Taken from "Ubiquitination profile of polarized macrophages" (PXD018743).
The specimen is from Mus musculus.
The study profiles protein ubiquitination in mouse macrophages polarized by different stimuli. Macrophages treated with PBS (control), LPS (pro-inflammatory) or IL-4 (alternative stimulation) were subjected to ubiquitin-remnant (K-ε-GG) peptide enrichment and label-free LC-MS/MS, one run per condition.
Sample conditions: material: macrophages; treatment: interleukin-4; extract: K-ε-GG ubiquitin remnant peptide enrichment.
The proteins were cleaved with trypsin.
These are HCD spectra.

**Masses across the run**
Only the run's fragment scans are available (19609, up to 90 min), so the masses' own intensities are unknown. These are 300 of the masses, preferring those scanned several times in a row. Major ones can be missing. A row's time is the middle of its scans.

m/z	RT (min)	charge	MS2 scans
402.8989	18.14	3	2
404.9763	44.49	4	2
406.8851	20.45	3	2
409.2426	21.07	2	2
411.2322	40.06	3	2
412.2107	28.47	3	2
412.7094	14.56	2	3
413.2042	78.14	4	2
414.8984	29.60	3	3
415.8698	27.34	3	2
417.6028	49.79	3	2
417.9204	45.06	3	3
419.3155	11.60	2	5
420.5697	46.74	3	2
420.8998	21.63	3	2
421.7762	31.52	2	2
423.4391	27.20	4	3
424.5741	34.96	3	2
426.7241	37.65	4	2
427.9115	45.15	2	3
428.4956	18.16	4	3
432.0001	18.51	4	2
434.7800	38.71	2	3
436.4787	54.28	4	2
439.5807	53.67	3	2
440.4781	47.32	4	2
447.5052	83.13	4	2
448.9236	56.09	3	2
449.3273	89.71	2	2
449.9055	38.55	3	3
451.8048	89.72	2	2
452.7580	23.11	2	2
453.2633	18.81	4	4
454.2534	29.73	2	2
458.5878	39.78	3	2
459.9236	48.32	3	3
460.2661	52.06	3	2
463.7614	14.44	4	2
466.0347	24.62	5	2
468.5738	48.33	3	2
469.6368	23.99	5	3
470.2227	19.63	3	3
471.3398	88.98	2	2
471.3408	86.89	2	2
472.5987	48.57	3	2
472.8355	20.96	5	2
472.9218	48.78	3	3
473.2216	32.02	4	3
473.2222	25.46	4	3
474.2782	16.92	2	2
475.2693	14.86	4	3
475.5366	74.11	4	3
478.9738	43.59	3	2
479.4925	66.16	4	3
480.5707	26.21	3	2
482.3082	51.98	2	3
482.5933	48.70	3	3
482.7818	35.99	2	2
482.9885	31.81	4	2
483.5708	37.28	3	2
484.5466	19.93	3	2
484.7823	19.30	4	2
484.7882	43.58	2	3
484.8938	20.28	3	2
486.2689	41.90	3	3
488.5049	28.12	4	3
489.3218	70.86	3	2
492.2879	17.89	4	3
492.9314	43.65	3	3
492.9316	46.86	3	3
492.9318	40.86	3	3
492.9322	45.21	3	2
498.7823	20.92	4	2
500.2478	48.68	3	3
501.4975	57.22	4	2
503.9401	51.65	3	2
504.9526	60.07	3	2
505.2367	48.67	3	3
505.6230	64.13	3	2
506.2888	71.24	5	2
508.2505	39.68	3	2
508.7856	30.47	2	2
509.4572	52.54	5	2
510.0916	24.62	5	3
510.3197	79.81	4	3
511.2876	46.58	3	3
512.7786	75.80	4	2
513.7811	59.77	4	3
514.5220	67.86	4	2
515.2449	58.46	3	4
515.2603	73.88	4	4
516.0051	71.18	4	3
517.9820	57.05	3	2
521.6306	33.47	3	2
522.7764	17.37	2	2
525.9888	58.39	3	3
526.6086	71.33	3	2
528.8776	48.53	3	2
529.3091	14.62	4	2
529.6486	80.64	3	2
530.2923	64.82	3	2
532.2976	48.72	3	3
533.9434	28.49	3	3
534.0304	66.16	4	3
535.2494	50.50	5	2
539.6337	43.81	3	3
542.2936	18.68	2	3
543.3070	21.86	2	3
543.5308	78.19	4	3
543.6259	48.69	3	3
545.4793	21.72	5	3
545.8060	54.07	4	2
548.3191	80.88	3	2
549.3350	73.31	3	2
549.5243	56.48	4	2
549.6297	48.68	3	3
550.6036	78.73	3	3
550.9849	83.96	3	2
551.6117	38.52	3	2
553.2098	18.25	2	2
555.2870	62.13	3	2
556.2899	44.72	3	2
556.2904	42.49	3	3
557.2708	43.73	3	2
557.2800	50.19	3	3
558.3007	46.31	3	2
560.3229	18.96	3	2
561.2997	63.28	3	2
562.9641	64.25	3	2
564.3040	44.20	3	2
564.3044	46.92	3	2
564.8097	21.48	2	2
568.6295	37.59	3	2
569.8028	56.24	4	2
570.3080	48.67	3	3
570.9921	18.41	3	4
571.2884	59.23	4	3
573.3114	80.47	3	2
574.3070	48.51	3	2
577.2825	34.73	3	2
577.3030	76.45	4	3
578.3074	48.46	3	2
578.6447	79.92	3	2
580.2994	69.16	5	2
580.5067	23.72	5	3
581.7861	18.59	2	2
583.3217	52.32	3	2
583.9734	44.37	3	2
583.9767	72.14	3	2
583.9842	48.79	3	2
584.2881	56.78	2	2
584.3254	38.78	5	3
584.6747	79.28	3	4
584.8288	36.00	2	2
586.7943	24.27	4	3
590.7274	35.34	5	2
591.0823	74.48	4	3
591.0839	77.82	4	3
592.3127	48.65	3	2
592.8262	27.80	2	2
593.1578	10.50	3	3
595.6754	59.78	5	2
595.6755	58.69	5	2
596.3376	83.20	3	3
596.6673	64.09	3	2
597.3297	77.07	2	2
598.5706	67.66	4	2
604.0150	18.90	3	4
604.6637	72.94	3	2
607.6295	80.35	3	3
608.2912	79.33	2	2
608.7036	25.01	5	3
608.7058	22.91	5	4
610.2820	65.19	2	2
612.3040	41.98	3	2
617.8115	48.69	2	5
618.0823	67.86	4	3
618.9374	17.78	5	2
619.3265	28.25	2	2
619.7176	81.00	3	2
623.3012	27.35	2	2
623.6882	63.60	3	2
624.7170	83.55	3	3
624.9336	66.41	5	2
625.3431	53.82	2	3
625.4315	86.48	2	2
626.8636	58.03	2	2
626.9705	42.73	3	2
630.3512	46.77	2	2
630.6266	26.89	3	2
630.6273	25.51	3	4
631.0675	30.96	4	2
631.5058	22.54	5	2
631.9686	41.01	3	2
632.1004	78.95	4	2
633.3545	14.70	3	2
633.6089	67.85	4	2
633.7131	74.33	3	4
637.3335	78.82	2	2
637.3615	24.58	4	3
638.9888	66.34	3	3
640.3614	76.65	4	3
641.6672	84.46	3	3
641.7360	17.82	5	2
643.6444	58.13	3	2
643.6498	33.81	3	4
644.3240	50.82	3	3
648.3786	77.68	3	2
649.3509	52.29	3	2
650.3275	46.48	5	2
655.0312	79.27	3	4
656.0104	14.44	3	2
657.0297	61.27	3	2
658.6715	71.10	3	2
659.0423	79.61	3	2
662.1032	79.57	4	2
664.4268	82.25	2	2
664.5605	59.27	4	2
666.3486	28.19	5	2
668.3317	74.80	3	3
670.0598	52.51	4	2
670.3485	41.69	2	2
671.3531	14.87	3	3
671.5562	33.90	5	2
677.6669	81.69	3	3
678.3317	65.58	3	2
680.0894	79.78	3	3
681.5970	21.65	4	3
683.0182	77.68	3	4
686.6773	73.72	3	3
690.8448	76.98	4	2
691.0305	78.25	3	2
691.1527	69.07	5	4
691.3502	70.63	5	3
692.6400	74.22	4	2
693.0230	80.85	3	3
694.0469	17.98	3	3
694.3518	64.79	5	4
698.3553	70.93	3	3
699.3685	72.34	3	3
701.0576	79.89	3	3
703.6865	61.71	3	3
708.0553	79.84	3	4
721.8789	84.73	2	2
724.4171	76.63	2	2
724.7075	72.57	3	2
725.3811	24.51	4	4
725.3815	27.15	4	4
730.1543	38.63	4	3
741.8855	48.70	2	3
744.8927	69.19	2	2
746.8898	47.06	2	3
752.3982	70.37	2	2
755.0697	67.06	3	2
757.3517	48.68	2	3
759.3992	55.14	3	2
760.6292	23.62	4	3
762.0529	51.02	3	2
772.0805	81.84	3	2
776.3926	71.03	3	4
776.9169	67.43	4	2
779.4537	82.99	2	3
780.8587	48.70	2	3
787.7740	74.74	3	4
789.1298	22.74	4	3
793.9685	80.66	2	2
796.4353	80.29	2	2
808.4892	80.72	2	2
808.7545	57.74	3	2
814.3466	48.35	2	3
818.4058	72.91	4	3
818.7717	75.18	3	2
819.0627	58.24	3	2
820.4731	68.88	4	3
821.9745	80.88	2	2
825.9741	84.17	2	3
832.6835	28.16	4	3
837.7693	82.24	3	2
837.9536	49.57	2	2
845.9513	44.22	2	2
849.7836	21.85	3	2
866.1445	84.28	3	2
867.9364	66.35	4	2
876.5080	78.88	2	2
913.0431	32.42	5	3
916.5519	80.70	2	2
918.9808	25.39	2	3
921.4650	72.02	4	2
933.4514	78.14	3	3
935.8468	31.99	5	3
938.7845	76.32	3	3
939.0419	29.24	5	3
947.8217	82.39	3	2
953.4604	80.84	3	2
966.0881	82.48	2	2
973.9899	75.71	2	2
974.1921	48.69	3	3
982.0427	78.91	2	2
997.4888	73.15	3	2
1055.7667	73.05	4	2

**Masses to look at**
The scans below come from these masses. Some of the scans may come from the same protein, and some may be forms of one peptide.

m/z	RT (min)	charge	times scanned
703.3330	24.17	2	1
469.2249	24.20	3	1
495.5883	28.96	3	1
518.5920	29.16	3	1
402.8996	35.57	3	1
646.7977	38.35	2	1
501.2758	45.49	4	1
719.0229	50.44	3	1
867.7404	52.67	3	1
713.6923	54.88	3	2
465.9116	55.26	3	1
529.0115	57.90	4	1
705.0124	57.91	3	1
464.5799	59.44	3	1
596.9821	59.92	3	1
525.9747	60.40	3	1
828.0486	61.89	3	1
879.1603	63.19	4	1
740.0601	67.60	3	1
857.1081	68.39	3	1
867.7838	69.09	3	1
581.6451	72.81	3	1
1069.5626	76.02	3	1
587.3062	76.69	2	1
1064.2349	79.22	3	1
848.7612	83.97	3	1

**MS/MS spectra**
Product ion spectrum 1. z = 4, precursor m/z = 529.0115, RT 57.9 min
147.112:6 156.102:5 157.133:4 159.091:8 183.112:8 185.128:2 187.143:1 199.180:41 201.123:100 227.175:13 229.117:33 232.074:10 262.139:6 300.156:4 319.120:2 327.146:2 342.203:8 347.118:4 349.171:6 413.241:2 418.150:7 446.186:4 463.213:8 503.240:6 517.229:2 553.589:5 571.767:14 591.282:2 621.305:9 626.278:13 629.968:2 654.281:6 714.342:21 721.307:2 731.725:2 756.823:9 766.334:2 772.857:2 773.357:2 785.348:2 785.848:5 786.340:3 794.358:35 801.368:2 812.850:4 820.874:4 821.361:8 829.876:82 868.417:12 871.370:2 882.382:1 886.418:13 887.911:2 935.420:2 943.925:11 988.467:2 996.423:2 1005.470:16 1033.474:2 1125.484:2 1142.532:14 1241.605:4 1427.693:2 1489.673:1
Ion assignments:
147.112 y1
157.133 internal IA-CO
159.091 W immonium
185.128 internal IA
199.180 a2
201.123 internal LD-CO
227.175 b2
229.117 internal LD
232.074 internal AC(+57.02)
262.139 y2
300.156 internal DIA
319.120 internal C(+57.02)W-CO
342.203 b3
347.118 internal C(+57.02)W
349.171 y3
413.241 internal LDIA
446.186 y4-NH3
463.213 y4
503.240 y7++
553.589 y12+++
571.767 y8++
591.282 y13+++
621.305 y9++
626.278 y5
714.342 y10++
785.348 y11-H2O++
785.848 y11-NH3++
794.358 y11++
820.874 y12-H2O++
821.361 y12-NH3++
829.876 y12++
868.417 y6
886.418 y13++
935.420 y14-NH3++
943.925 y14++
1005.470 y7
1142.532 y8
1241.605 y9
Sequence: ILDIAC(+57.02)WVHHK(+114.04)YNSDK
ID confidence: 99%

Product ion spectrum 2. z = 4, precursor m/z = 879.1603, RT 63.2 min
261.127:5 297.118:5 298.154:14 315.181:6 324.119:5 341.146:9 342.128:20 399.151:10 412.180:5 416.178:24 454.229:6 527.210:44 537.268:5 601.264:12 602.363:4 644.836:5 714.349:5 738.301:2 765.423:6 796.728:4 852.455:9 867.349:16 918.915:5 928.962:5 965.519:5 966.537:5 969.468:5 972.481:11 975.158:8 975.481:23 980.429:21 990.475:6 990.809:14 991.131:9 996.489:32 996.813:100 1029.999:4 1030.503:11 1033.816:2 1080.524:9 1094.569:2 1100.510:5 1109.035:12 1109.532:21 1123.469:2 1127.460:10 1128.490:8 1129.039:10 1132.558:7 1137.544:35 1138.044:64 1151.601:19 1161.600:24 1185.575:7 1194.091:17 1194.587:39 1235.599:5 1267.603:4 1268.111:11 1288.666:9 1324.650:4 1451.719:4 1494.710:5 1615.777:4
Ion assignments:
261.127 internal LM(+15.99)
324.119 b3-H2O
341.146 internal PGGE
342.128 b3
399.151 b4
412.180 internal PEGQ
454.229 internal PGGEL
527.210 b5
601.264 internal PGGELM(+15.99)
602.363 y5
644.836 y11++
738.301 b8
765.423 y6
852.455 y7
867.349 b9
928.962 y14++
972.481 y15++
980.429 b10
996.489 y26+++
1029.999 y16++
1030.503 y16++ 13C
1080.524 y17++
1094.569 y9
1100.510 y18-NH3++
1109.035 y18++
1109.532 y18++ 13C
1127.460 b11
1129.039 y19-NH3++
1137.544 y19++
1138.044 y19++ 13C
1151.601 y10
1185.575 y20-NH3++
1194.091 y20++
1194.587 y20++ 13C
1235.599 y21-CH4SO++
1267.603 y21++
1268.111 y21++ 13C
1288.666 y11
1451.719 y12
Sequence: DPEGQPGGELM(+15.99)LGGTDSK(+114.04)YYHGELSYLNVTR
ID confidence: 98%

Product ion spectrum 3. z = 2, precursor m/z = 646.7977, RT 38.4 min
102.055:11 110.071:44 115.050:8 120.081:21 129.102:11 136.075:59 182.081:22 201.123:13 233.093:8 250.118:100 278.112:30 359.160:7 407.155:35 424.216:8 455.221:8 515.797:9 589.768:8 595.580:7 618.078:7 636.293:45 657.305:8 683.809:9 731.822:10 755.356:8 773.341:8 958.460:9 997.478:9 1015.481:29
Ion assignments:
102.055 E immonium
110.071 H immonium
136.075 Y immonium
182.081 y1
250.118 a2
278.112 b2
407.155 b3
424.216 y2
455.221 internal PDK(+114.04)
589.768 y8++
636.293 y4
657.305 b5
997.478 y7-H2O
1015.481 y7
Sequence: NYELHPDK(+114.04)Y
ID confidence: 99%

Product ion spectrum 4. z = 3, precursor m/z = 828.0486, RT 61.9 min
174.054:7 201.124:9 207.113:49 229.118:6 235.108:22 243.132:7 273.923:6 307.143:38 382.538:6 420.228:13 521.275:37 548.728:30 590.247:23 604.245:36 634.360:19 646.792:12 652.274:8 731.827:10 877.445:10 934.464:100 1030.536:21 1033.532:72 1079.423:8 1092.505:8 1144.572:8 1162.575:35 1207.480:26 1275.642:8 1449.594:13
Ion assignments:
201.124 internal EV-CO
207.113 a2
229.118 internal EV
235.108 b2
243.132 internal LE
307.143 y2
420.228 y3
521.275 y4
604.245 b9++
634.360 y5
652.274 b10-NH3++
877.445 y7
934.464 y8
1033.532 y9
1079.423 b8
1144.572 y10-H2O
1162.575 y10
1207.480 b9
Sequence: AYW(+31.99)QVHM(+15.99)DQLEVGNELTLC(+57.02)K
ID confidence: 80%

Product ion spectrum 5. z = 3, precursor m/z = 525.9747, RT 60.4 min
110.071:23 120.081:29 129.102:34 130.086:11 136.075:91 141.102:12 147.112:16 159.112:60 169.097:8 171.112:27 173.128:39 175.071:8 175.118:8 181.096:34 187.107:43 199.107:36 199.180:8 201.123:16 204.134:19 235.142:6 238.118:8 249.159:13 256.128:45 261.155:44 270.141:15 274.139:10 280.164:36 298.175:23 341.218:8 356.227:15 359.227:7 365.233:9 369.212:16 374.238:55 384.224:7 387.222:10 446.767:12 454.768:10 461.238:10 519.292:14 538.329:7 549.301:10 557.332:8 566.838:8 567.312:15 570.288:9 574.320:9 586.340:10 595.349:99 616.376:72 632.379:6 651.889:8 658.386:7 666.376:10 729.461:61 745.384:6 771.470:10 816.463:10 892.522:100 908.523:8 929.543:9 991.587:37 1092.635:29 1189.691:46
Ion assignments:
129.102 y1-H2O
130.086 y1-NH3
136.075 Y immonium
147.112 y1
159.112 a2
169.097 b2-H2O
171.112 internal LG
173.128 internal SL-CO
175.071 internal SS
181.096 internal PT-H2O
187.107 b2
199.107 internal PT
201.123 internal SL
204.134 y2
256.128 b3-H2O
261.155 y3
274.139 b3
280.164 internal SLP-H2O
298.175 internal SLP
356.227 y4-H2O
359.227 a4
365.233 y6++
369.212 b4-H2O
374.238 y4
387.222 b4
446.767 y7++
461.238 internal PTVY
519.292 internal YLK(+114.04)
567.312 b6-H2O
574.320 internal PTVYL
586.340 y10-H2O++
595.349 y10++
616.376 y5
632.379 internal YLK(+114.04)L
651.889 y11++
658.386 b11++
666.376 b7-H2O
729.461 y6
816.463 internal PTVYLK(+114.04)
892.522 y7
991.587 y8
1092.635 y9
1189.691 y10
Sequence: VSSLPTVYLK(+114.04)LGGK
ID confidence: 99%

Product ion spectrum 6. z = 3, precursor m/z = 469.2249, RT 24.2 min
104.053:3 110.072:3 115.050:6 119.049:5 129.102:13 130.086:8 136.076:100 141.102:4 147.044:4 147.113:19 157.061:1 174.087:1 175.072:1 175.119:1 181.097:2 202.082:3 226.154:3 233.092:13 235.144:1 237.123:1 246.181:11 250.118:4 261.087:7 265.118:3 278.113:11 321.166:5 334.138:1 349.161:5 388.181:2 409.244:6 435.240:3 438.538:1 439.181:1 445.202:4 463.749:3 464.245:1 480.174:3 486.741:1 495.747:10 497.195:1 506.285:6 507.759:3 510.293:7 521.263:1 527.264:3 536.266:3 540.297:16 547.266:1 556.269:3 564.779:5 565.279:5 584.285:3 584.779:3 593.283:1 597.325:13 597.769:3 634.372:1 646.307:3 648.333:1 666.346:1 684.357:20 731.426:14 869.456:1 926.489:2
Ion assignments:
129.102 y1-H2O
130.086 y1-NH3
136.076 Y immonium
147.113 y1
157.061 internal SS-H2O
174.087 internal NS-CO
175.072 internal SS
202.082 internal NS
237.123 internal TY-CO
246.181 y2
250.118 a2
261.087 b2-NH3
265.118 internal TY
278.113 b2
409.244 y3
439.181 internal SSTY
445.202 internal SDK(+114.04)
463.749 y7++
480.174 b4
510.293 y4
521.263 y8++
556.269 y9-NH3++
564.779 y9++
565.279 y9++ 13C
597.325 y5
666.346 y6-H2O
684.357 y6
926.489 y7
Sequence: YNSDK(+114.04)SSTYVK
ID confidence: 99%

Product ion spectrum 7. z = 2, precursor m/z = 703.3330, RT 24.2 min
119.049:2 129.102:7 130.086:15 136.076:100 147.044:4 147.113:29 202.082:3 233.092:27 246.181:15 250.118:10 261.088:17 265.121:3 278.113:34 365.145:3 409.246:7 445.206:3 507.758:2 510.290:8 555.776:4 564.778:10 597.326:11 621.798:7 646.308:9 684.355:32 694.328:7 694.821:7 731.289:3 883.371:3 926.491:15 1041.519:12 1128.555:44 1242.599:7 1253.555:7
Same neutral mass as scan 6, in a different charge state and at about the same time. Recurring here: scan 6's y1, y2, y3, y4, y5, y6, y7 and y9++.
Ion assignments:
129.102 y1-H2O
130.086 y1-NH3
136.076 Y immonium
147.113 y1
202.082 internal NS
246.181 y2
250.118 a2
261.088 b2-NH3
278.113 b2
365.145 b3
409.246 y3
445.206 internal SDK(+114.04)
510.290 y4
555.776 y9-H2O++
564.778 y9++
597.326 y5
621.798 y10++
684.355 y6
694.328 p-H2O++
694.821 p-NH3++
926.491 y7
1041.519 y8
1128.555 y9
1242.599 y10
Sequence: YNSDK(+114.04)SSTYVK
ID confidence: 99%

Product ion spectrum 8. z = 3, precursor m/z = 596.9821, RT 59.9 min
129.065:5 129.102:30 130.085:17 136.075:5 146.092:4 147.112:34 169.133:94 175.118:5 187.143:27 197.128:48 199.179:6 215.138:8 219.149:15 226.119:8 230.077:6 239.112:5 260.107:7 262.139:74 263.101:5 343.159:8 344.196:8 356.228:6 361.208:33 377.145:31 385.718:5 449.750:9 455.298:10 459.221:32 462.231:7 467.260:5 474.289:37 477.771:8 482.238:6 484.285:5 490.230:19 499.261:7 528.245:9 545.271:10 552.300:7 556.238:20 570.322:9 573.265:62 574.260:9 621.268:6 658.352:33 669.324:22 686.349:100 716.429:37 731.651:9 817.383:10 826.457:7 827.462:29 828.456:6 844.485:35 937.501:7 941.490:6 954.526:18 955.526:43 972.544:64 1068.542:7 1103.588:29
Ion assignments:
129.102 y1-H2O
130.085 y1-NH3
147.112 y1
169.133 a2
197.128 b2
230.077 internal DN
260.107 internal MQ
262.139 y2
263.101 internal FD
343.159 internal DNL
344.196 b3
356.228 internal K(+114.04)L
361.208 y3
377.145 internal FDN
455.298 internal K(+114.04)LV
459.221 b4
474.289 y4
477.771 y7-H2O++
484.285 internal QK(+114.04)L
490.230 internal FDNL
499.261 internal QQK(+114.04)
545.271 a5
552.300 y8++
556.238 b5-NH3
570.322 internal K(+114.04)LVD
573.265 b5
658.352 a6
669.324 b6-NH3
686.349 b6
716.429 y5
817.383 b7
827.462 y6-NH3
844.485 y6
954.526 y7-H2O
955.526 y7-NH3
972.544 y7
1103.588 y8
Sequence: PVFDNLMQQK(+114.04)LVDK
ID confidence: 99%

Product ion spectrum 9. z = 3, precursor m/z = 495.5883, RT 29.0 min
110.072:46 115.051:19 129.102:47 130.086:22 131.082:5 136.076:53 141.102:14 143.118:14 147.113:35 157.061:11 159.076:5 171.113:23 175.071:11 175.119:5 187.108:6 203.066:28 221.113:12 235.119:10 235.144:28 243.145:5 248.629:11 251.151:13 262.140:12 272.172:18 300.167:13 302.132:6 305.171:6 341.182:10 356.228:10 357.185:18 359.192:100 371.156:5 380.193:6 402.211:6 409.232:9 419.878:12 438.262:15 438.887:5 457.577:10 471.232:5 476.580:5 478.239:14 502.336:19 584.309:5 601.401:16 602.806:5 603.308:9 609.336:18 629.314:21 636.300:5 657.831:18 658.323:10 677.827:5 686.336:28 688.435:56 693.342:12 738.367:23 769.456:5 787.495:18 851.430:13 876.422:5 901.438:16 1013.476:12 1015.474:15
Ion assignments:
110.072 H immonium
115.051 internal GG
129.102 y1-H2O
130.086 y1-NH3
136.076 Y immonium
143.118 a2
147.113 y1
171.113 b2
235.119 internal HP
248.629 y4++
251.151 internal LH
262.140 y2
272.172 internal GK(+114.04)-CO
300.167 internal GK(+114.04)
305.171 y5++
341.182 y3-H2O
357.185 internal K(+114.04)N
359.192 y3
380.193 internal ELH
419.878 y9+++
438.887 y10+++
471.232 internal GGK(+114.04)N
478.239 y4-H2O
584.309 b5
603.308 b10-H2O++
609.336 y5
629.314 y9++
657.831 y10++
677.827 y11-NH3++
686.336 y11++
876.422 b7
901.438 y7
1015.474 y8
Sequence: LGGK(+114.04)NYELHPDK
ID confidence: 99%

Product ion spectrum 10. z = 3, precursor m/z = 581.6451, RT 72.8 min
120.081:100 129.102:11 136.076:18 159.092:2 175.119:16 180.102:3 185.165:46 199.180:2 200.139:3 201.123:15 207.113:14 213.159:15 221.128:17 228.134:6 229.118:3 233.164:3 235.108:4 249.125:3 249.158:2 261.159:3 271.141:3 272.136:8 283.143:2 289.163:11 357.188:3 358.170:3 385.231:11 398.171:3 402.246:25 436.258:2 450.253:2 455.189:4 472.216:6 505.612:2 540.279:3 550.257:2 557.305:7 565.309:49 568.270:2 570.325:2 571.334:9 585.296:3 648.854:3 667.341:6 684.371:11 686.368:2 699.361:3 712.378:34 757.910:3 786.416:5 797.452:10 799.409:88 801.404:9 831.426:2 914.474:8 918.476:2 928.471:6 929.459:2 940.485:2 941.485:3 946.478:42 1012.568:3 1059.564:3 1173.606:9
Ion assignments:
120.081 F immonium
136.076 Y immonium
175.119 y1
185.165 a2
200.139 internal NI-CO
207.113 internal FS-CO
213.159 b2
228.134 internal NI
233.164 internal IF-CO
235.108 internal FS
261.159 internal IF
272.136 y2-NH3
289.163 y2
357.188 internal K(+114.04)N
358.170 internal DK(+114.04)
398.171 internal SFY
402.246 y3
472.216 internal DK(+114.04)N
565.309 y4
570.325 b4
585.296 internal DK(+114.04)NI
667.341 b5-NH3
684.371 b5
712.378 y5
797.452 b6
799.409 y6
928.471 y7-H2O
929.459 y7-NH3
946.478 y7
1059.564 y8
1173.606 y9
Sequence: LVDK(+114.04)NIFSFYLNR
ID confidence: 99%

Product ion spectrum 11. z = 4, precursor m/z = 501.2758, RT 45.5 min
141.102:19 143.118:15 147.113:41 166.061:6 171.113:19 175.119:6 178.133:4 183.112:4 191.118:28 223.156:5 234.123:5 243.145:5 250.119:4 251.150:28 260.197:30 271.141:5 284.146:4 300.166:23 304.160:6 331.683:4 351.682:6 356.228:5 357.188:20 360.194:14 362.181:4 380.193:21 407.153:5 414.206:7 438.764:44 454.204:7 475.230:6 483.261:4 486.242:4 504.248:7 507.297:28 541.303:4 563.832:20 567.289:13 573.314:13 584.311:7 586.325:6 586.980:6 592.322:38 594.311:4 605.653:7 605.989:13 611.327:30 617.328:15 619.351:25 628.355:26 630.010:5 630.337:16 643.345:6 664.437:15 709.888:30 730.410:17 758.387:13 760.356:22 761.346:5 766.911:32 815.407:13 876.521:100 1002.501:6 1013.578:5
Compared with scan 9, the neutral mass is about 517.33 Da heavier. Shared peaks include that scan's b2, b5 and y1. Moved by the same mass, divided by the ion's charge: that scan's y3 to 876.521 (y7 here), y4++ to 507.297 (y8++ here), y5++ to 563.832 (y9++ here), y9+++ to 592.322 (y13+++ here), y10+++ to 611.327 (y14+++ here).
Ion assignments:
143.118 a2
147.113 y1
171.113 b2
223.156 internal LH-CO
251.150 internal LH
260.197 y2
284.146 b5-NH3++
300.166 internal GK(+114.04)
357.188 internal K(+114.04)N
362.181 internal ELH-H2O
380.193 internal ELH
407.153 internal NYE
414.206 internal GK(+114.04)N
438.764 y7++
504.248 internal PDKY
507.297 y8++
563.832 y9++
567.289 b5-NH3
584.311 b5
592.322 y13+++
611.327 y14+++
617.328 internal PDKYI
619.351 y10-H2O++
628.355 y10++
630.337 y15+++
664.437 y5
709.888 y11++
730.410 internal PDKYIL
758.387 y12-NH3++
766.911 y12++
815.407 b13++
876.521 y7
1013.578 y8
Sequence: LGGK(+114.04)NYELHPDKYILK
ID confidence: 99%

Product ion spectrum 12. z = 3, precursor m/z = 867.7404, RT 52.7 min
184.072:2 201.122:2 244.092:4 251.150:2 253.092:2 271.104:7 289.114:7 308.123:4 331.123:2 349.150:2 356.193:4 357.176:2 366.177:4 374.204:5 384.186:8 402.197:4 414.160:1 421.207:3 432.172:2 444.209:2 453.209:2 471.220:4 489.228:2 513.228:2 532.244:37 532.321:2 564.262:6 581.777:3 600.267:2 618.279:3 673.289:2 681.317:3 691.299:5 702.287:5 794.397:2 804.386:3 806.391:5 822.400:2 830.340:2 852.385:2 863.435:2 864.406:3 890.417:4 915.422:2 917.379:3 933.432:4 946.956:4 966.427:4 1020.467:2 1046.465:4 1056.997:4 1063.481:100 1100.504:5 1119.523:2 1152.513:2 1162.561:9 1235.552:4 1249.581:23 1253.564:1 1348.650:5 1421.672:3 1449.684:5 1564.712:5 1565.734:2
Ion assignments:
184.072 b3-H2O
201.122 internal SL
244.092 internal QD
271.104 b4-H2O
289.114 b4
308.123 internal SGY
331.123 internal SQD
374.204 a5
384.186 b5-H2O
402.197 b5
421.207 internal LSGY
432.172 internal SQDT
444.209 internal LSQD
471.220 b6-H2O
489.228 b6
532.244 y8++
564.262 y5
581.777 y9++
691.299 b8-H2O
702.287 internal PC(+57.02)K(+114.04)SD
794.397 a9
804.386 b9-H2O
806.391 y6
822.400 b9
830.340 internal PC(+57.02)K(+114.04)SDQ
890.417 y15++
946.956 y16++
966.427 y7
1020.467 b11-NH3
1046.465 y8-NH3
1056.997 y18++
1063.481 y8
1100.504 y19++
1152.513 b12
1162.561 y9
1235.552 b13-H2O
1249.581 y10
1253.564 b13
1348.650 y11
1421.672 b15-H2O
1449.684 y12
1564.712 y13
Sequence: GSGSLSGYLSQDTVSVPC(+57.02)K(+114.04)SDQSK
ID confidence: 99%

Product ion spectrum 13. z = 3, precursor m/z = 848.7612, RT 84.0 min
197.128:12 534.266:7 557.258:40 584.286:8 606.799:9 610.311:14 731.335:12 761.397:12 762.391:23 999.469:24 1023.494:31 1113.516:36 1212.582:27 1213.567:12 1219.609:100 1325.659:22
Ion assignments:
197.128 internal PV
534.266 y4
557.258 b10++
606.799 b11++
610.311 y10++
761.397 y6
999.469 b9
1023.494 y8
1113.516 b10
1212.582 b11
1219.609 y10
1325.659 b12
Sequence: MGYPHISVNNVLPVFDNLMQQK
ID confidence: 90%

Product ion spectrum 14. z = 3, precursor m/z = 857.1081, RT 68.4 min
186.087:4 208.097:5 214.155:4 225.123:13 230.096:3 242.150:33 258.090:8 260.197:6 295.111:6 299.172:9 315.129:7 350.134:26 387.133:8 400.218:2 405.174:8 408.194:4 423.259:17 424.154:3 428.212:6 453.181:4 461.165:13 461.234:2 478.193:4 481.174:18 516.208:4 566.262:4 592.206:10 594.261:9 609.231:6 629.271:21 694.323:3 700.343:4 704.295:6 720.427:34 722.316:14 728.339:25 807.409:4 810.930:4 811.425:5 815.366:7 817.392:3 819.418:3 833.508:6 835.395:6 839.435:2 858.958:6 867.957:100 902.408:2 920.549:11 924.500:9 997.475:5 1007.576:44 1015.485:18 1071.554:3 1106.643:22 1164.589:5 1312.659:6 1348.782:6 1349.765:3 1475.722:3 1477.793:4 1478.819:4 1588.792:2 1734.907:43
Ion assignments:
186.087 internal QG
214.155 a2
225.123 b2-NH3
230.096 internal PC(+57.02)-CO
242.150 b2
258.090 internal PC(+57.02)
260.197 y2
295.111 internal YM
299.172 b3
315.129 internal QGE
350.134 internal GEY
387.133 internal PC(+57.02)E
400.218 a4
408.194 internal YMI
423.259 y3
424.154 internal EYM
428.212 b4
478.193 internal QGEY
481.174 internal GEYM
629.271 internal PC(+57.02)EK(+114.04)
694.323 a6
720.427 y6
722.316 b6
728.339 internal PC(+57.02)EK(+114.04)V
807.409 a7
815.366 internal PC(+57.02)EK(+114.04)VS
817.392 b7-H2O
833.508 y7
835.395 b7
858.958 y14-H2O++
867.957 y14++
920.549 y8
924.500 y15++
1007.576 y9
1015.485 b17-H2O++
1071.554 y17++
1106.643 y10
1164.589 y19++
1348.782 y11
1734.907 y14
Sequence: IQGEYMIPC(+57.02)EK(+114.04)VSSLPTVYLK
ID confidence: 99%

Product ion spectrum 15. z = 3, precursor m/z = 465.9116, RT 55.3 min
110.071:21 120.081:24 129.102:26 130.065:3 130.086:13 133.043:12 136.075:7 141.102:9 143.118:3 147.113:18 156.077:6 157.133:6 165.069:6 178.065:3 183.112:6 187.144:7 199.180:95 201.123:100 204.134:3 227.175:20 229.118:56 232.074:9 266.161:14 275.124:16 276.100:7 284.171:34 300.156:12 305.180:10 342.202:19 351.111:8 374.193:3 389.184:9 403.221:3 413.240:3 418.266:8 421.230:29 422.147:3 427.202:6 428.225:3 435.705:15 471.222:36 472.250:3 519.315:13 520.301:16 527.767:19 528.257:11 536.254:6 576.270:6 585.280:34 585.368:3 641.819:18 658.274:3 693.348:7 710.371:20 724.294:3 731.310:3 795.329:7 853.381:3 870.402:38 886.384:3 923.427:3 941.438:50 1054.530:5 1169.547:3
Compared with scan 1, the neutral mass is about 717.30 Da lighter. The peaks in common include that scan's b2, b3 and y1. Shifted by that mass, divided by the ion's charge: scan 1's y11++ to 435.705 (y6++ here), y12++ to 471.222 (y7++ here), y13++ to 527.767 (y8++ here), y14++ to 585.280 (y9++ here).
Ion assignments:
110.071 H immonium
129.102 y1-H2O
130.086 y1-NH3
133.043 C(cam) immonium
147.113 y1
199.180 a2
201.123 internal LD-CO
227.175 b2
229.118 internal LD
232.074 internal AC(+57.02)
266.161 y2-H2O
275.124 internal HH
284.171 y2
300.156 internal DIA
342.202 b3
351.111 internal C(+57.02)W(+3.99)
374.193 internal VHH
403.221 y3-H2O
413.240 internal LDIA
421.230 y3
422.147 internal AC(+57.02)W(+3.99)
435.705 y6++
471.222 y7++
520.301 y4
527.767 y8++
576.270 y9-H2O++
585.280 y9++
641.819 y10++
693.348 y5-NH3
710.371 y5
853.381 y6-NH3
870.402 y6
941.438 y7
1054.530 y8
1169.547 y9
Sequence: ILDIAC(+57.02)W(+3.99)VHHK
ID confidence: 90%

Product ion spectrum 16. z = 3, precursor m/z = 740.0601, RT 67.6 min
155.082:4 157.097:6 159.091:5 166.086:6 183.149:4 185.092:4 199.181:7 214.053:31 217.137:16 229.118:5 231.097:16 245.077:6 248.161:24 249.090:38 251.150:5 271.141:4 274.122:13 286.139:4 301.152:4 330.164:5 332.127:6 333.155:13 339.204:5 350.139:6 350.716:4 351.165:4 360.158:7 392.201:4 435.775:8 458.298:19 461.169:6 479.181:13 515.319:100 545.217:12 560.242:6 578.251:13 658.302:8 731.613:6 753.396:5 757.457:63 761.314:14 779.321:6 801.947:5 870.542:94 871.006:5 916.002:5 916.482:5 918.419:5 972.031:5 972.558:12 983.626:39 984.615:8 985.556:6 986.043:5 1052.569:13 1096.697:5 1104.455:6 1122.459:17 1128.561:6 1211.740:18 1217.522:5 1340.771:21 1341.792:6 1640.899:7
Ion assignments:
155.082 internal GP
157.097 internal VG
185.092 b2-CH4SO
229.118 internal EV
231.097 internal TE
245.077 internal ED
248.161 y2
249.090 b2
286.139 b3-CH4SO
301.152 internal VGGS
330.164 internal TEV
332.127 b3-H2O
350.139 b3
435.775 y7++
458.298 y4
461.169 b4-H2O
479.181 b4
515.319 y5
560.242 b5-H2O
578.251 b5
757.457 y6
761.314 b8-H2O
779.321 b8
870.542 y7
983.626 y8
985.556 y18++
1104.455 b11-H2O
1122.459 b11
1211.740 y10
1340.771 y11
Sequence: TM(+15.99)TEVGGSVEDLILK(+114.04)GPITK
ID confidence: 99%

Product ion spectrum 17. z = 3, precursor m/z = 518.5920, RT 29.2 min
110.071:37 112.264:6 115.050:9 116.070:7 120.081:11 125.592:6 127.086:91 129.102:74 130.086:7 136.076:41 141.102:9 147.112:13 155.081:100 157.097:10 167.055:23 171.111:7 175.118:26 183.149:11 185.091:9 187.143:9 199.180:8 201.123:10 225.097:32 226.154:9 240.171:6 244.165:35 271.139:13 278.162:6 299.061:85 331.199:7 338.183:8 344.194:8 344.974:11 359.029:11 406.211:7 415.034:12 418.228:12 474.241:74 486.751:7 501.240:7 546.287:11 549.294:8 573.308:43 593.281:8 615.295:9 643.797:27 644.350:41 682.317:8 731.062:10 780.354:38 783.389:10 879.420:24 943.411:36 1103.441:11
Ion assignments:
127.086 a2
129.102 y1-H2O
130.086 y1-NH3
136.076 Y immonium
147.112 y1
155.081 b2
157.097 y3-H2O++
226.154 y2-H2O
240.171 a3
244.165 y2
331.199 y3
418.228 y4
546.287 y5
593.281 y9++
780.354 y7
879.420 y8-CH4SO
943.411 y8
Sequence: GPITK(+114.04)YSM(+15.99)QSSPK
ID confidence: 99%

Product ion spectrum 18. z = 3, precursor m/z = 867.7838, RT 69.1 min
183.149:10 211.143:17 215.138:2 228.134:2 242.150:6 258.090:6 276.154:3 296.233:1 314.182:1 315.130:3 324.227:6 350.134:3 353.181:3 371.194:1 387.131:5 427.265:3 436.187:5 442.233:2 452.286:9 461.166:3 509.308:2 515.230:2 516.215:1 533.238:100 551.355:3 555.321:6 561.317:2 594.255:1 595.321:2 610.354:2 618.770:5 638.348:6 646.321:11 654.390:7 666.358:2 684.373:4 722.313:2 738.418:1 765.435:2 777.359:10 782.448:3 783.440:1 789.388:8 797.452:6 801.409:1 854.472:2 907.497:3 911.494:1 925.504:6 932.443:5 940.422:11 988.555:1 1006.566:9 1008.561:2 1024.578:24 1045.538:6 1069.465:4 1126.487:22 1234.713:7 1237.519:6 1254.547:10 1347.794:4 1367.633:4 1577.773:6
Ion assignments:
183.149 internal PL-CO
211.143 internal PL
215.138 a2
228.134 internal GAV
242.150 internal LQ
258.090 internal PC(+57.02)
276.154 y2
314.182 internal K(+114.04)A
315.130 internal QGE
324.227 internal PLI
350.134 internal GEY
353.181 b3-H2O
371.194 b3
387.131 internal PC(+57.02)E
427.265 internal K(+114.04)AI
436.187 y3
452.286 internal PLIQ
509.308 internal PLIQG
515.230 y4-H2O
516.215 y4-NH3
533.238 y4
555.321 internal LQK(+114.04)A
561.317 b10++
595.321 b4-H2O
618.770 y10-H2O++
638.348 internal PLIQGE
646.321 y5
666.358 b5-H2O
684.373 b5
777.359 y6
789.388 y13++
797.452 b6
854.472 b7
907.497 b8-H2O
925.504 b8
940.422 y7
1006.566 b9-H2O
1024.578 b9
1069.465 y8
1126.487 y9
1234.713 b11
1237.519 y10-NH3
1254.547 y10
1347.794 b12
1367.633 y11
1577.773 y13
Sequence: ELQK(+114.04)AIGAVPLIQGEYMIPC(+57.02)EK
ID confidence: 99%

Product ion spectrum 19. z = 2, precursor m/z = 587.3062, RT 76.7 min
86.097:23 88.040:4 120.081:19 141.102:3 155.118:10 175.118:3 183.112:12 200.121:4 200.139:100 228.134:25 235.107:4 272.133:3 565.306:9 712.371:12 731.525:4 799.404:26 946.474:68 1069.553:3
Against scan 10, this peptide measures about 569.32 Da lighter. Recurring here: that scan's y1, y4, y5, y6 and y7. Moved by the same mass: that scan's b6 to 228.134 (b2 here).
Ion assignments:
86.097 L/I immonium
120.081 F immonium
175.118 y1
200.139 a2
228.134 b2
235.107 internal FS
272.133 y2-NH3
565.306 y4
712.371 y5
799.404 y6
946.474 y7
Sequence: NIFSFYLNR
ID confidence: 99%

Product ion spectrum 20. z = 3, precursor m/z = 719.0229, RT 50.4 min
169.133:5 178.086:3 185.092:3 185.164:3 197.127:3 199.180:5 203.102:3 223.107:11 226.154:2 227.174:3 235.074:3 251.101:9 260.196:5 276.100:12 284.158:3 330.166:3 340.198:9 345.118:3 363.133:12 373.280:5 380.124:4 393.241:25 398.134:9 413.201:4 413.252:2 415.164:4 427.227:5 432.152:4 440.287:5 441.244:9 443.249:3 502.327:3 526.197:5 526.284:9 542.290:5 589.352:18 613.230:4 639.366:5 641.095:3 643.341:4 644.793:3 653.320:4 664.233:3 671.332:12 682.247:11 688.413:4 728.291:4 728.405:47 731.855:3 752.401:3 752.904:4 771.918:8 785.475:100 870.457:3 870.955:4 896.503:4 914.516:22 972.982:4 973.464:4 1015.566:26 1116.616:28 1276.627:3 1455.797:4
Ion assignments:
169.133 internal PV-CO
185.092 internal SP
197.127 internal PV
199.180 internal LL-CO
203.102 internal TT
223.107 a2
227.174 internal LL
235.074 internal SM(+15.99)
251.101 b2
260.196 y2
276.100 internal M(+15.99)Q
284.158 internal PVS
330.166 internal SEL
340.198 internal PK(+114.04)
363.133 internal SM(+15.99)Q
373.280 y3
380.124 b3-H2O
393.241 y7++
398.134 b3
413.201 internal EPVS
427.227 internal SPK(+114.04)
441.244 internal PK(+114.04)T
443.249 internal SELL
502.327 y4
526.197 b4
526.284 internal PVSEL
542.290 internal PK(+114.04)TT
589.352 y5
613.230 b5
639.366 internal PVSELL
671.332 internal PK(+114.04)TTE
682.247 b6-H2O
688.413 y6
728.405 y12++
771.918 y13++
785.475 y7
870.457 y15-H2O++
870.955 y15-NH3++
896.503 y8-H2O
914.516 y8
1015.566 y9
1116.616 y10
1455.797 y12
Sequence: YSM(+15.99)QSSPK(+114.04)TTEPVSELLK
ID confidence: 99%

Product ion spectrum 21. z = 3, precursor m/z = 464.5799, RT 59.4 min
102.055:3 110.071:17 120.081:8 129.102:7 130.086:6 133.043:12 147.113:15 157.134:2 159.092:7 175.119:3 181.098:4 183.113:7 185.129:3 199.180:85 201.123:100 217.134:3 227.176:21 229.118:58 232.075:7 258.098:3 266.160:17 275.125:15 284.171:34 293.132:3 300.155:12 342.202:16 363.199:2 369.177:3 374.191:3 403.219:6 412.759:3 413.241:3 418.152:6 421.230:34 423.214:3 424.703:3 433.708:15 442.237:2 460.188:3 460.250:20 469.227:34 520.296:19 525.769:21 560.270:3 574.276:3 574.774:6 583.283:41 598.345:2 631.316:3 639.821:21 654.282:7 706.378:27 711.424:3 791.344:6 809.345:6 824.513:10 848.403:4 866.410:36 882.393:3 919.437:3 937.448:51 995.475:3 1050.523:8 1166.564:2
Against scan 15, the neutral mass is about 4.00 Da lighter. The peaks in common include scan 15's b2, b3, y1, y2, y3 and y4. Shifted by that mass, divided by the ion's charge: scan 15's y5 to 706.378, y6 to 866.410, y6++ to 433.708, y7 to 937.448, y7++ to 469.227.
Ion assignments:
110.071 H immonium
129.102 y1-H2O
130.086 y1-NH3
133.043 C(cam) immonium
147.113 y1
157.134 internal IA-CO
159.092 W immonium
185.129 internal IA
199.180 a2
201.123 internal LD-CO
227.176 b2
229.118 internal LD
232.075 internal AC(+57.02)
266.160 y2-H2O
275.125 internal HH
284.171 y2
300.155 internal DIA
342.202 b3
374.191 internal VHH
403.219 y3-H2O
413.241 internal LDIA
418.152 internal AC(+57.02)W
421.230 y3
423.214 internal WVH
433.708 y6++
460.188 internal DIAC(+57.02)
469.227 y7++
520.296 y4
525.769 y8++
560.270 internal WVHH
574.276 y9-H2O++
574.774 y9-NH3++
583.283 y9++
631.316 y10-NH3++
639.821 y10++
706.378 y5
866.410 y6
937.448 y7
1050.523 y8
Sequence: ILDIAC(+57.02)WVHHK
ID confidence: 99%

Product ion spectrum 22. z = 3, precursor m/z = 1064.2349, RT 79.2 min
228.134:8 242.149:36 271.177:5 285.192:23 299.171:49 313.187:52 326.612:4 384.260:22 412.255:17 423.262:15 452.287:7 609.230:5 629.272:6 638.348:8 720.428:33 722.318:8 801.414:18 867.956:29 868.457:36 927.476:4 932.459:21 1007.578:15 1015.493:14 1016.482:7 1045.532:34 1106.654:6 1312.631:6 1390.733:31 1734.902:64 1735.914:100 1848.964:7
Against scan 14, this peptide measures about 621.38 Da heavier. The peaks in common include that scan's y3, y6, y9, y10, y14 and y14++.
Ion assignments:
228.134 internal GAV
242.149 b3
285.192 a4
299.171 internal IQG
313.187 b4
384.260 a5
412.255 b5
423.262 y3
452.287 internal PLIQ
629.272 internal PC(+57.02)EK(+114.04)
638.348 internal PLIQGE
720.428 y6
867.956 y14++
868.457 y14++ 13C
1007.578 y9
1106.654 y10
1734.902 y14
1735.914 y14 13C
Sequence: AIGAVPLIQGEYMIPC(+57.02)EK(+114.04)VSSLPTVYLK
ID confidence: 90%

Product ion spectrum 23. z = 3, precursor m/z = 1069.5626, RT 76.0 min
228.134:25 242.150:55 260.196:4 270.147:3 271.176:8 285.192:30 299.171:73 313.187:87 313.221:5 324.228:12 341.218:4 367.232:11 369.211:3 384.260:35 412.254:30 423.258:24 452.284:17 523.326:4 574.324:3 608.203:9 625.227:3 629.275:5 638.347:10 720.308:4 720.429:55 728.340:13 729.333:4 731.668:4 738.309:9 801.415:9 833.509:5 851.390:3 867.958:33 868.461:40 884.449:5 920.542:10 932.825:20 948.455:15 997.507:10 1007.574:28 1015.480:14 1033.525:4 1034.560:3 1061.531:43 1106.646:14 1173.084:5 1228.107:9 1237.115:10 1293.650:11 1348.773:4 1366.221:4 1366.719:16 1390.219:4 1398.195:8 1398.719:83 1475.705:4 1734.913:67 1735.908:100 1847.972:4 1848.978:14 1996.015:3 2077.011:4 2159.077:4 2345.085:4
Compared with scan 22, the neutral mass is about 15.98 Da heavier. Recurring here: scan 22's b4, b5, y3, y6, y9, y10, y14 and y14++.
Ion assignments:
228.134 internal GAV
242.150 b3
260.196 y2
285.192 a4
299.171 internal IQG
313.187 b4
324.228 internal PLI
341.218 internal IGAV
384.260 a5
412.254 b5
423.258 y3
452.284 internal PLIQ
574.324 internal PTVYL
638.347 internal PLIQGE
720.429 y6
728.340 internal PC(+57.02)EK(+114.04)V
833.509 y7
867.958 y14++
868.461 y14++ 13C
920.542 b10
1007.574 y9
1106.646 y10
1228.107 y20-NH3++
1348.773 y11
1366.221 y23-CH4SO++
1398.195 y23++
1734.913 y14
1735.908 y14 13C
1847.972 y15
Sequence: AIGAVPLIQGEYM(+15.99)IPC(+57.02)EK(+114.04)VSSLPTVYLK
ID confidence: 90%

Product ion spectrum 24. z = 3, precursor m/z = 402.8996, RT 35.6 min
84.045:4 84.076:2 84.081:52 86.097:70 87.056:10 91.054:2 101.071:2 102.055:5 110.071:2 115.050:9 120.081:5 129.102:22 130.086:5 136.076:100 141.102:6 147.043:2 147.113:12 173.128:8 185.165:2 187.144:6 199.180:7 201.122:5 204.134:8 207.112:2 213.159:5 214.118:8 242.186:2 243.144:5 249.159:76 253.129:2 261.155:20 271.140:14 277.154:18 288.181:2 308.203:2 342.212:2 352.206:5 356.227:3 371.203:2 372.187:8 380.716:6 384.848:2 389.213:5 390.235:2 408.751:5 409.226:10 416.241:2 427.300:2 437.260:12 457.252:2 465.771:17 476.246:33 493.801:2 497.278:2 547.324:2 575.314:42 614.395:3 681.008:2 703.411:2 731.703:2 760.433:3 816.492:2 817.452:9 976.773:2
Ion assignments:
84.045 Q-NH3 immonium
84.081 K-NH3 immonium
86.097 L/I immonium
87.056 internal GG-CO
101.071 Q immonium
115.050 internal GG
129.102 y1-H2O
130.086 y1-NH3
136.076 Y immonium
147.113 y1
204.134 y2
243.144 y3-H2O
249.159 a2
261.155 y3
277.154 b2
342.212 internal K(+114.04)V
356.227 internal LK(+114.04)
371.203 y4-H2O
372.187 y4-NH3
389.213 y4
390.235 b3
409.226 y7++
465.771 y8++
476.246 y5
575.314 y6
817.452 y7
Sequence: YILK(+114.04)VSQGGK
ID confidence: 99%

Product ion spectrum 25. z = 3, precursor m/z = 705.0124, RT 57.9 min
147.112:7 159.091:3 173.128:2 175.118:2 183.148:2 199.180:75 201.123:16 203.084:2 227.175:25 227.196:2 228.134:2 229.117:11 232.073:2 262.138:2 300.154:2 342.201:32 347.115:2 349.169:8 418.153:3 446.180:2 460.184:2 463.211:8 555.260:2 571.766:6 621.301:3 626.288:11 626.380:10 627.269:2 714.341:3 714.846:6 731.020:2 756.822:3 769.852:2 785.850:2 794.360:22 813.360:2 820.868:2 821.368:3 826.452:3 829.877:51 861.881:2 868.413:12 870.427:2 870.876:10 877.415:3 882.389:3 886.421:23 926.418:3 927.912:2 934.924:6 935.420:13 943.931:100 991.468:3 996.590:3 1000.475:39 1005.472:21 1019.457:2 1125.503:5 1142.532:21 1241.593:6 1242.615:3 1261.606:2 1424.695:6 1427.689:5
The same neutral mass as scan 1, at another charge and at about the same time. Recurring here: scan 1's y8++, y9, y9++, y10++, y11++, y12++, y13++ and y14++.
Ion assignments:
147.112 y1
159.091 W immonium
199.180 a2
201.123 internal LD-CO
227.175 b2
229.117 internal LD
232.073 internal AC(+57.02)
262.138 y2
300.154 internal DIA
342.201 b3
347.115 internal C(+57.02)W
349.169 y3
418.153 internal AC(+57.02)W
446.180 y4-NH3
460.184 internal DIAC(+57.02)
463.211 y4
571.766 y8++
621.301 y9++
714.341 y10++
785.850 y11-NH3++
794.360 y11++
820.868 y12-H2O++
821.368 y12-NH3++
829.877 y12++
868.413 y6
877.415 y13-H2O++
886.421 y13++
934.924 y14-H2O++
935.420 y14-NH3++
943.931 y14++
991.468 y15-H2O++
1000.475 y15++
1005.472 y7
1125.503 y8-NH3
1142.532 y8
1241.593 y9
1427.689 y10
Sequence: ILDIAC(+57.02)WVHHK(+114.04)YNSDK
ID confidence: 99%

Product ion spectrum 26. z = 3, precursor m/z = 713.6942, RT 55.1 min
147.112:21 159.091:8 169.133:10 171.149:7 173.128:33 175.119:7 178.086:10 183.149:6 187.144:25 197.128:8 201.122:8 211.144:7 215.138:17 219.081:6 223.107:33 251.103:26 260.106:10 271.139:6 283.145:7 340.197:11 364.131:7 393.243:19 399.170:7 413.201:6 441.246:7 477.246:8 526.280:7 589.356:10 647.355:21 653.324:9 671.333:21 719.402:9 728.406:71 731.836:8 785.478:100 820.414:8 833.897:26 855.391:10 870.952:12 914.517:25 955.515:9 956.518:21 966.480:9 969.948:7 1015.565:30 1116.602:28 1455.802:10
Against scan 20, this peptide measures about 15.99 Da lighter. Shared peaks include that scan's y5, y7, y7++, y8, y9, y10, y12 and y12++.
Ion assignments:
147.112 y1
169.133 internal PV-CO
187.144 y3++
197.128 internal PV
219.081 internal SM
223.107 a2
251.103 b2
260.106 internal MQ
340.197 internal PK(+114.04)
364.131 b3-H2O
393.243 y7++
413.201 internal EPVS
441.246 internal PK(+114.04)T
589.356 y5
671.333 internal PK(+114.04)TTE
719.402 y12-H2O++
728.406 y12++
785.478 y7
870.952 y15-NH3++
914.517 y8
1015.565 y9
1116.602 y10
1455.802 y12
Sequence: YSMQSSPK(+114.04)TTEPVSELLK
ID confidence: 99%

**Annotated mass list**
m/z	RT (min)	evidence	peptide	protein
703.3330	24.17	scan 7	YNSDK(+114.04)SSTYVK	Ctsd
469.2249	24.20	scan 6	YNSDK(+114.04)SSTYVK	Ctsd
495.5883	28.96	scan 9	LGGK(+114.04)NYELHPDK	Ctsd
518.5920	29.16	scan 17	GPITK(+114.04)YSM(+15.99)QSSPK	Ctsd
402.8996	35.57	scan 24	YILK(+114.04)VSQGGK	Ctsd
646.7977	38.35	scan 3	NYELHPDK(+114.04)Y	Ctsd
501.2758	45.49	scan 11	LGGK(+114.04)NYELHPDKYILK	Ctsd
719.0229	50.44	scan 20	YSM(+15.99)QSSPK(+114.04)TTEPVSELLK	Ctsd
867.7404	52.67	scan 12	GSGSLSGYLSQDTVSVPC(+57.02)K(+114.04)SDQSK	Ctsd
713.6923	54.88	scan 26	YSMQSSPK(+114.04)TTEPVSELLK	Ctsd
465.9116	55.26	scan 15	ILDIAC(+57.02)W(+3.99)VHHK	Ctsd
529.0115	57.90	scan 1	ILDIAC(+57.02)WVHHK(+114.04)YNSDK	Ctsd
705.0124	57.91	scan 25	ILDIAC(+57.02)WVHHK(+114.04)YNSDK	Ctsd
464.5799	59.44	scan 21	ILDIAC(+57.02)WVHHK	Ctsd
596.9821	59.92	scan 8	PVFDNLMQQK(+114.04)LVDK	Ctsd
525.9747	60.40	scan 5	VSSLPTVYLK(+114.04)LGGK	Ctsd
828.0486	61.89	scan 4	AYW(+31.99)QVHM(+15.99)DQLEVGNELTLC(+57.02)K (uncertain)	Ctsd, if the peptide is right
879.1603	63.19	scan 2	DPEGQPGGELM(+15.99)LGGTDSK(+114.04)YYHGELSYLNVTR	Ctsd
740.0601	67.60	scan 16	TM(+15.99)TEVGGSVEDLILK(+114.04)GPITK	Ctsd
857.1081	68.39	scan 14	IQGEYMIPC(+57.02)EK(+114.04)VSSLPTVYLK	Ctsd
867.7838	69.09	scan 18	ELQK(+114.04)AIGAVPLIQGEYMIPC(+57.02)EK	Ctsd
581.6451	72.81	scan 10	LVDK(+114.04)NIFSFYLNR	Ctsd
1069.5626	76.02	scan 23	AIGAVPLIQGEYM(+15.99)IPC(+57.02)EK(+114.04)VSSLPTVYLK	Ctsd
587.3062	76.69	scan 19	NIFSFYLNR	Ctsd
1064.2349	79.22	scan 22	AIGAVPLIQGEYMIPC(+57.02)EK(+114.04)VSSLPTVYLK	Ctsd
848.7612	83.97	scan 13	MGYPHISVNNVLPVFDNLMQQK	Ctsd

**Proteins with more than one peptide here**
- Scans 1, 2, 3, 5, 6, 7, 8, 9, 10, 11, 12, 13, 14, 15, 16, 17, 18, 19, 20, 21, 22, 23, 24, 25 and 26: 20 peptides of Cathepsin D (Ctsd, P18242). These scans cover residues 35-72, 112-133, 143-166, 199-264 and 308-361 of its 410 residues. Scan 4 may belong here too.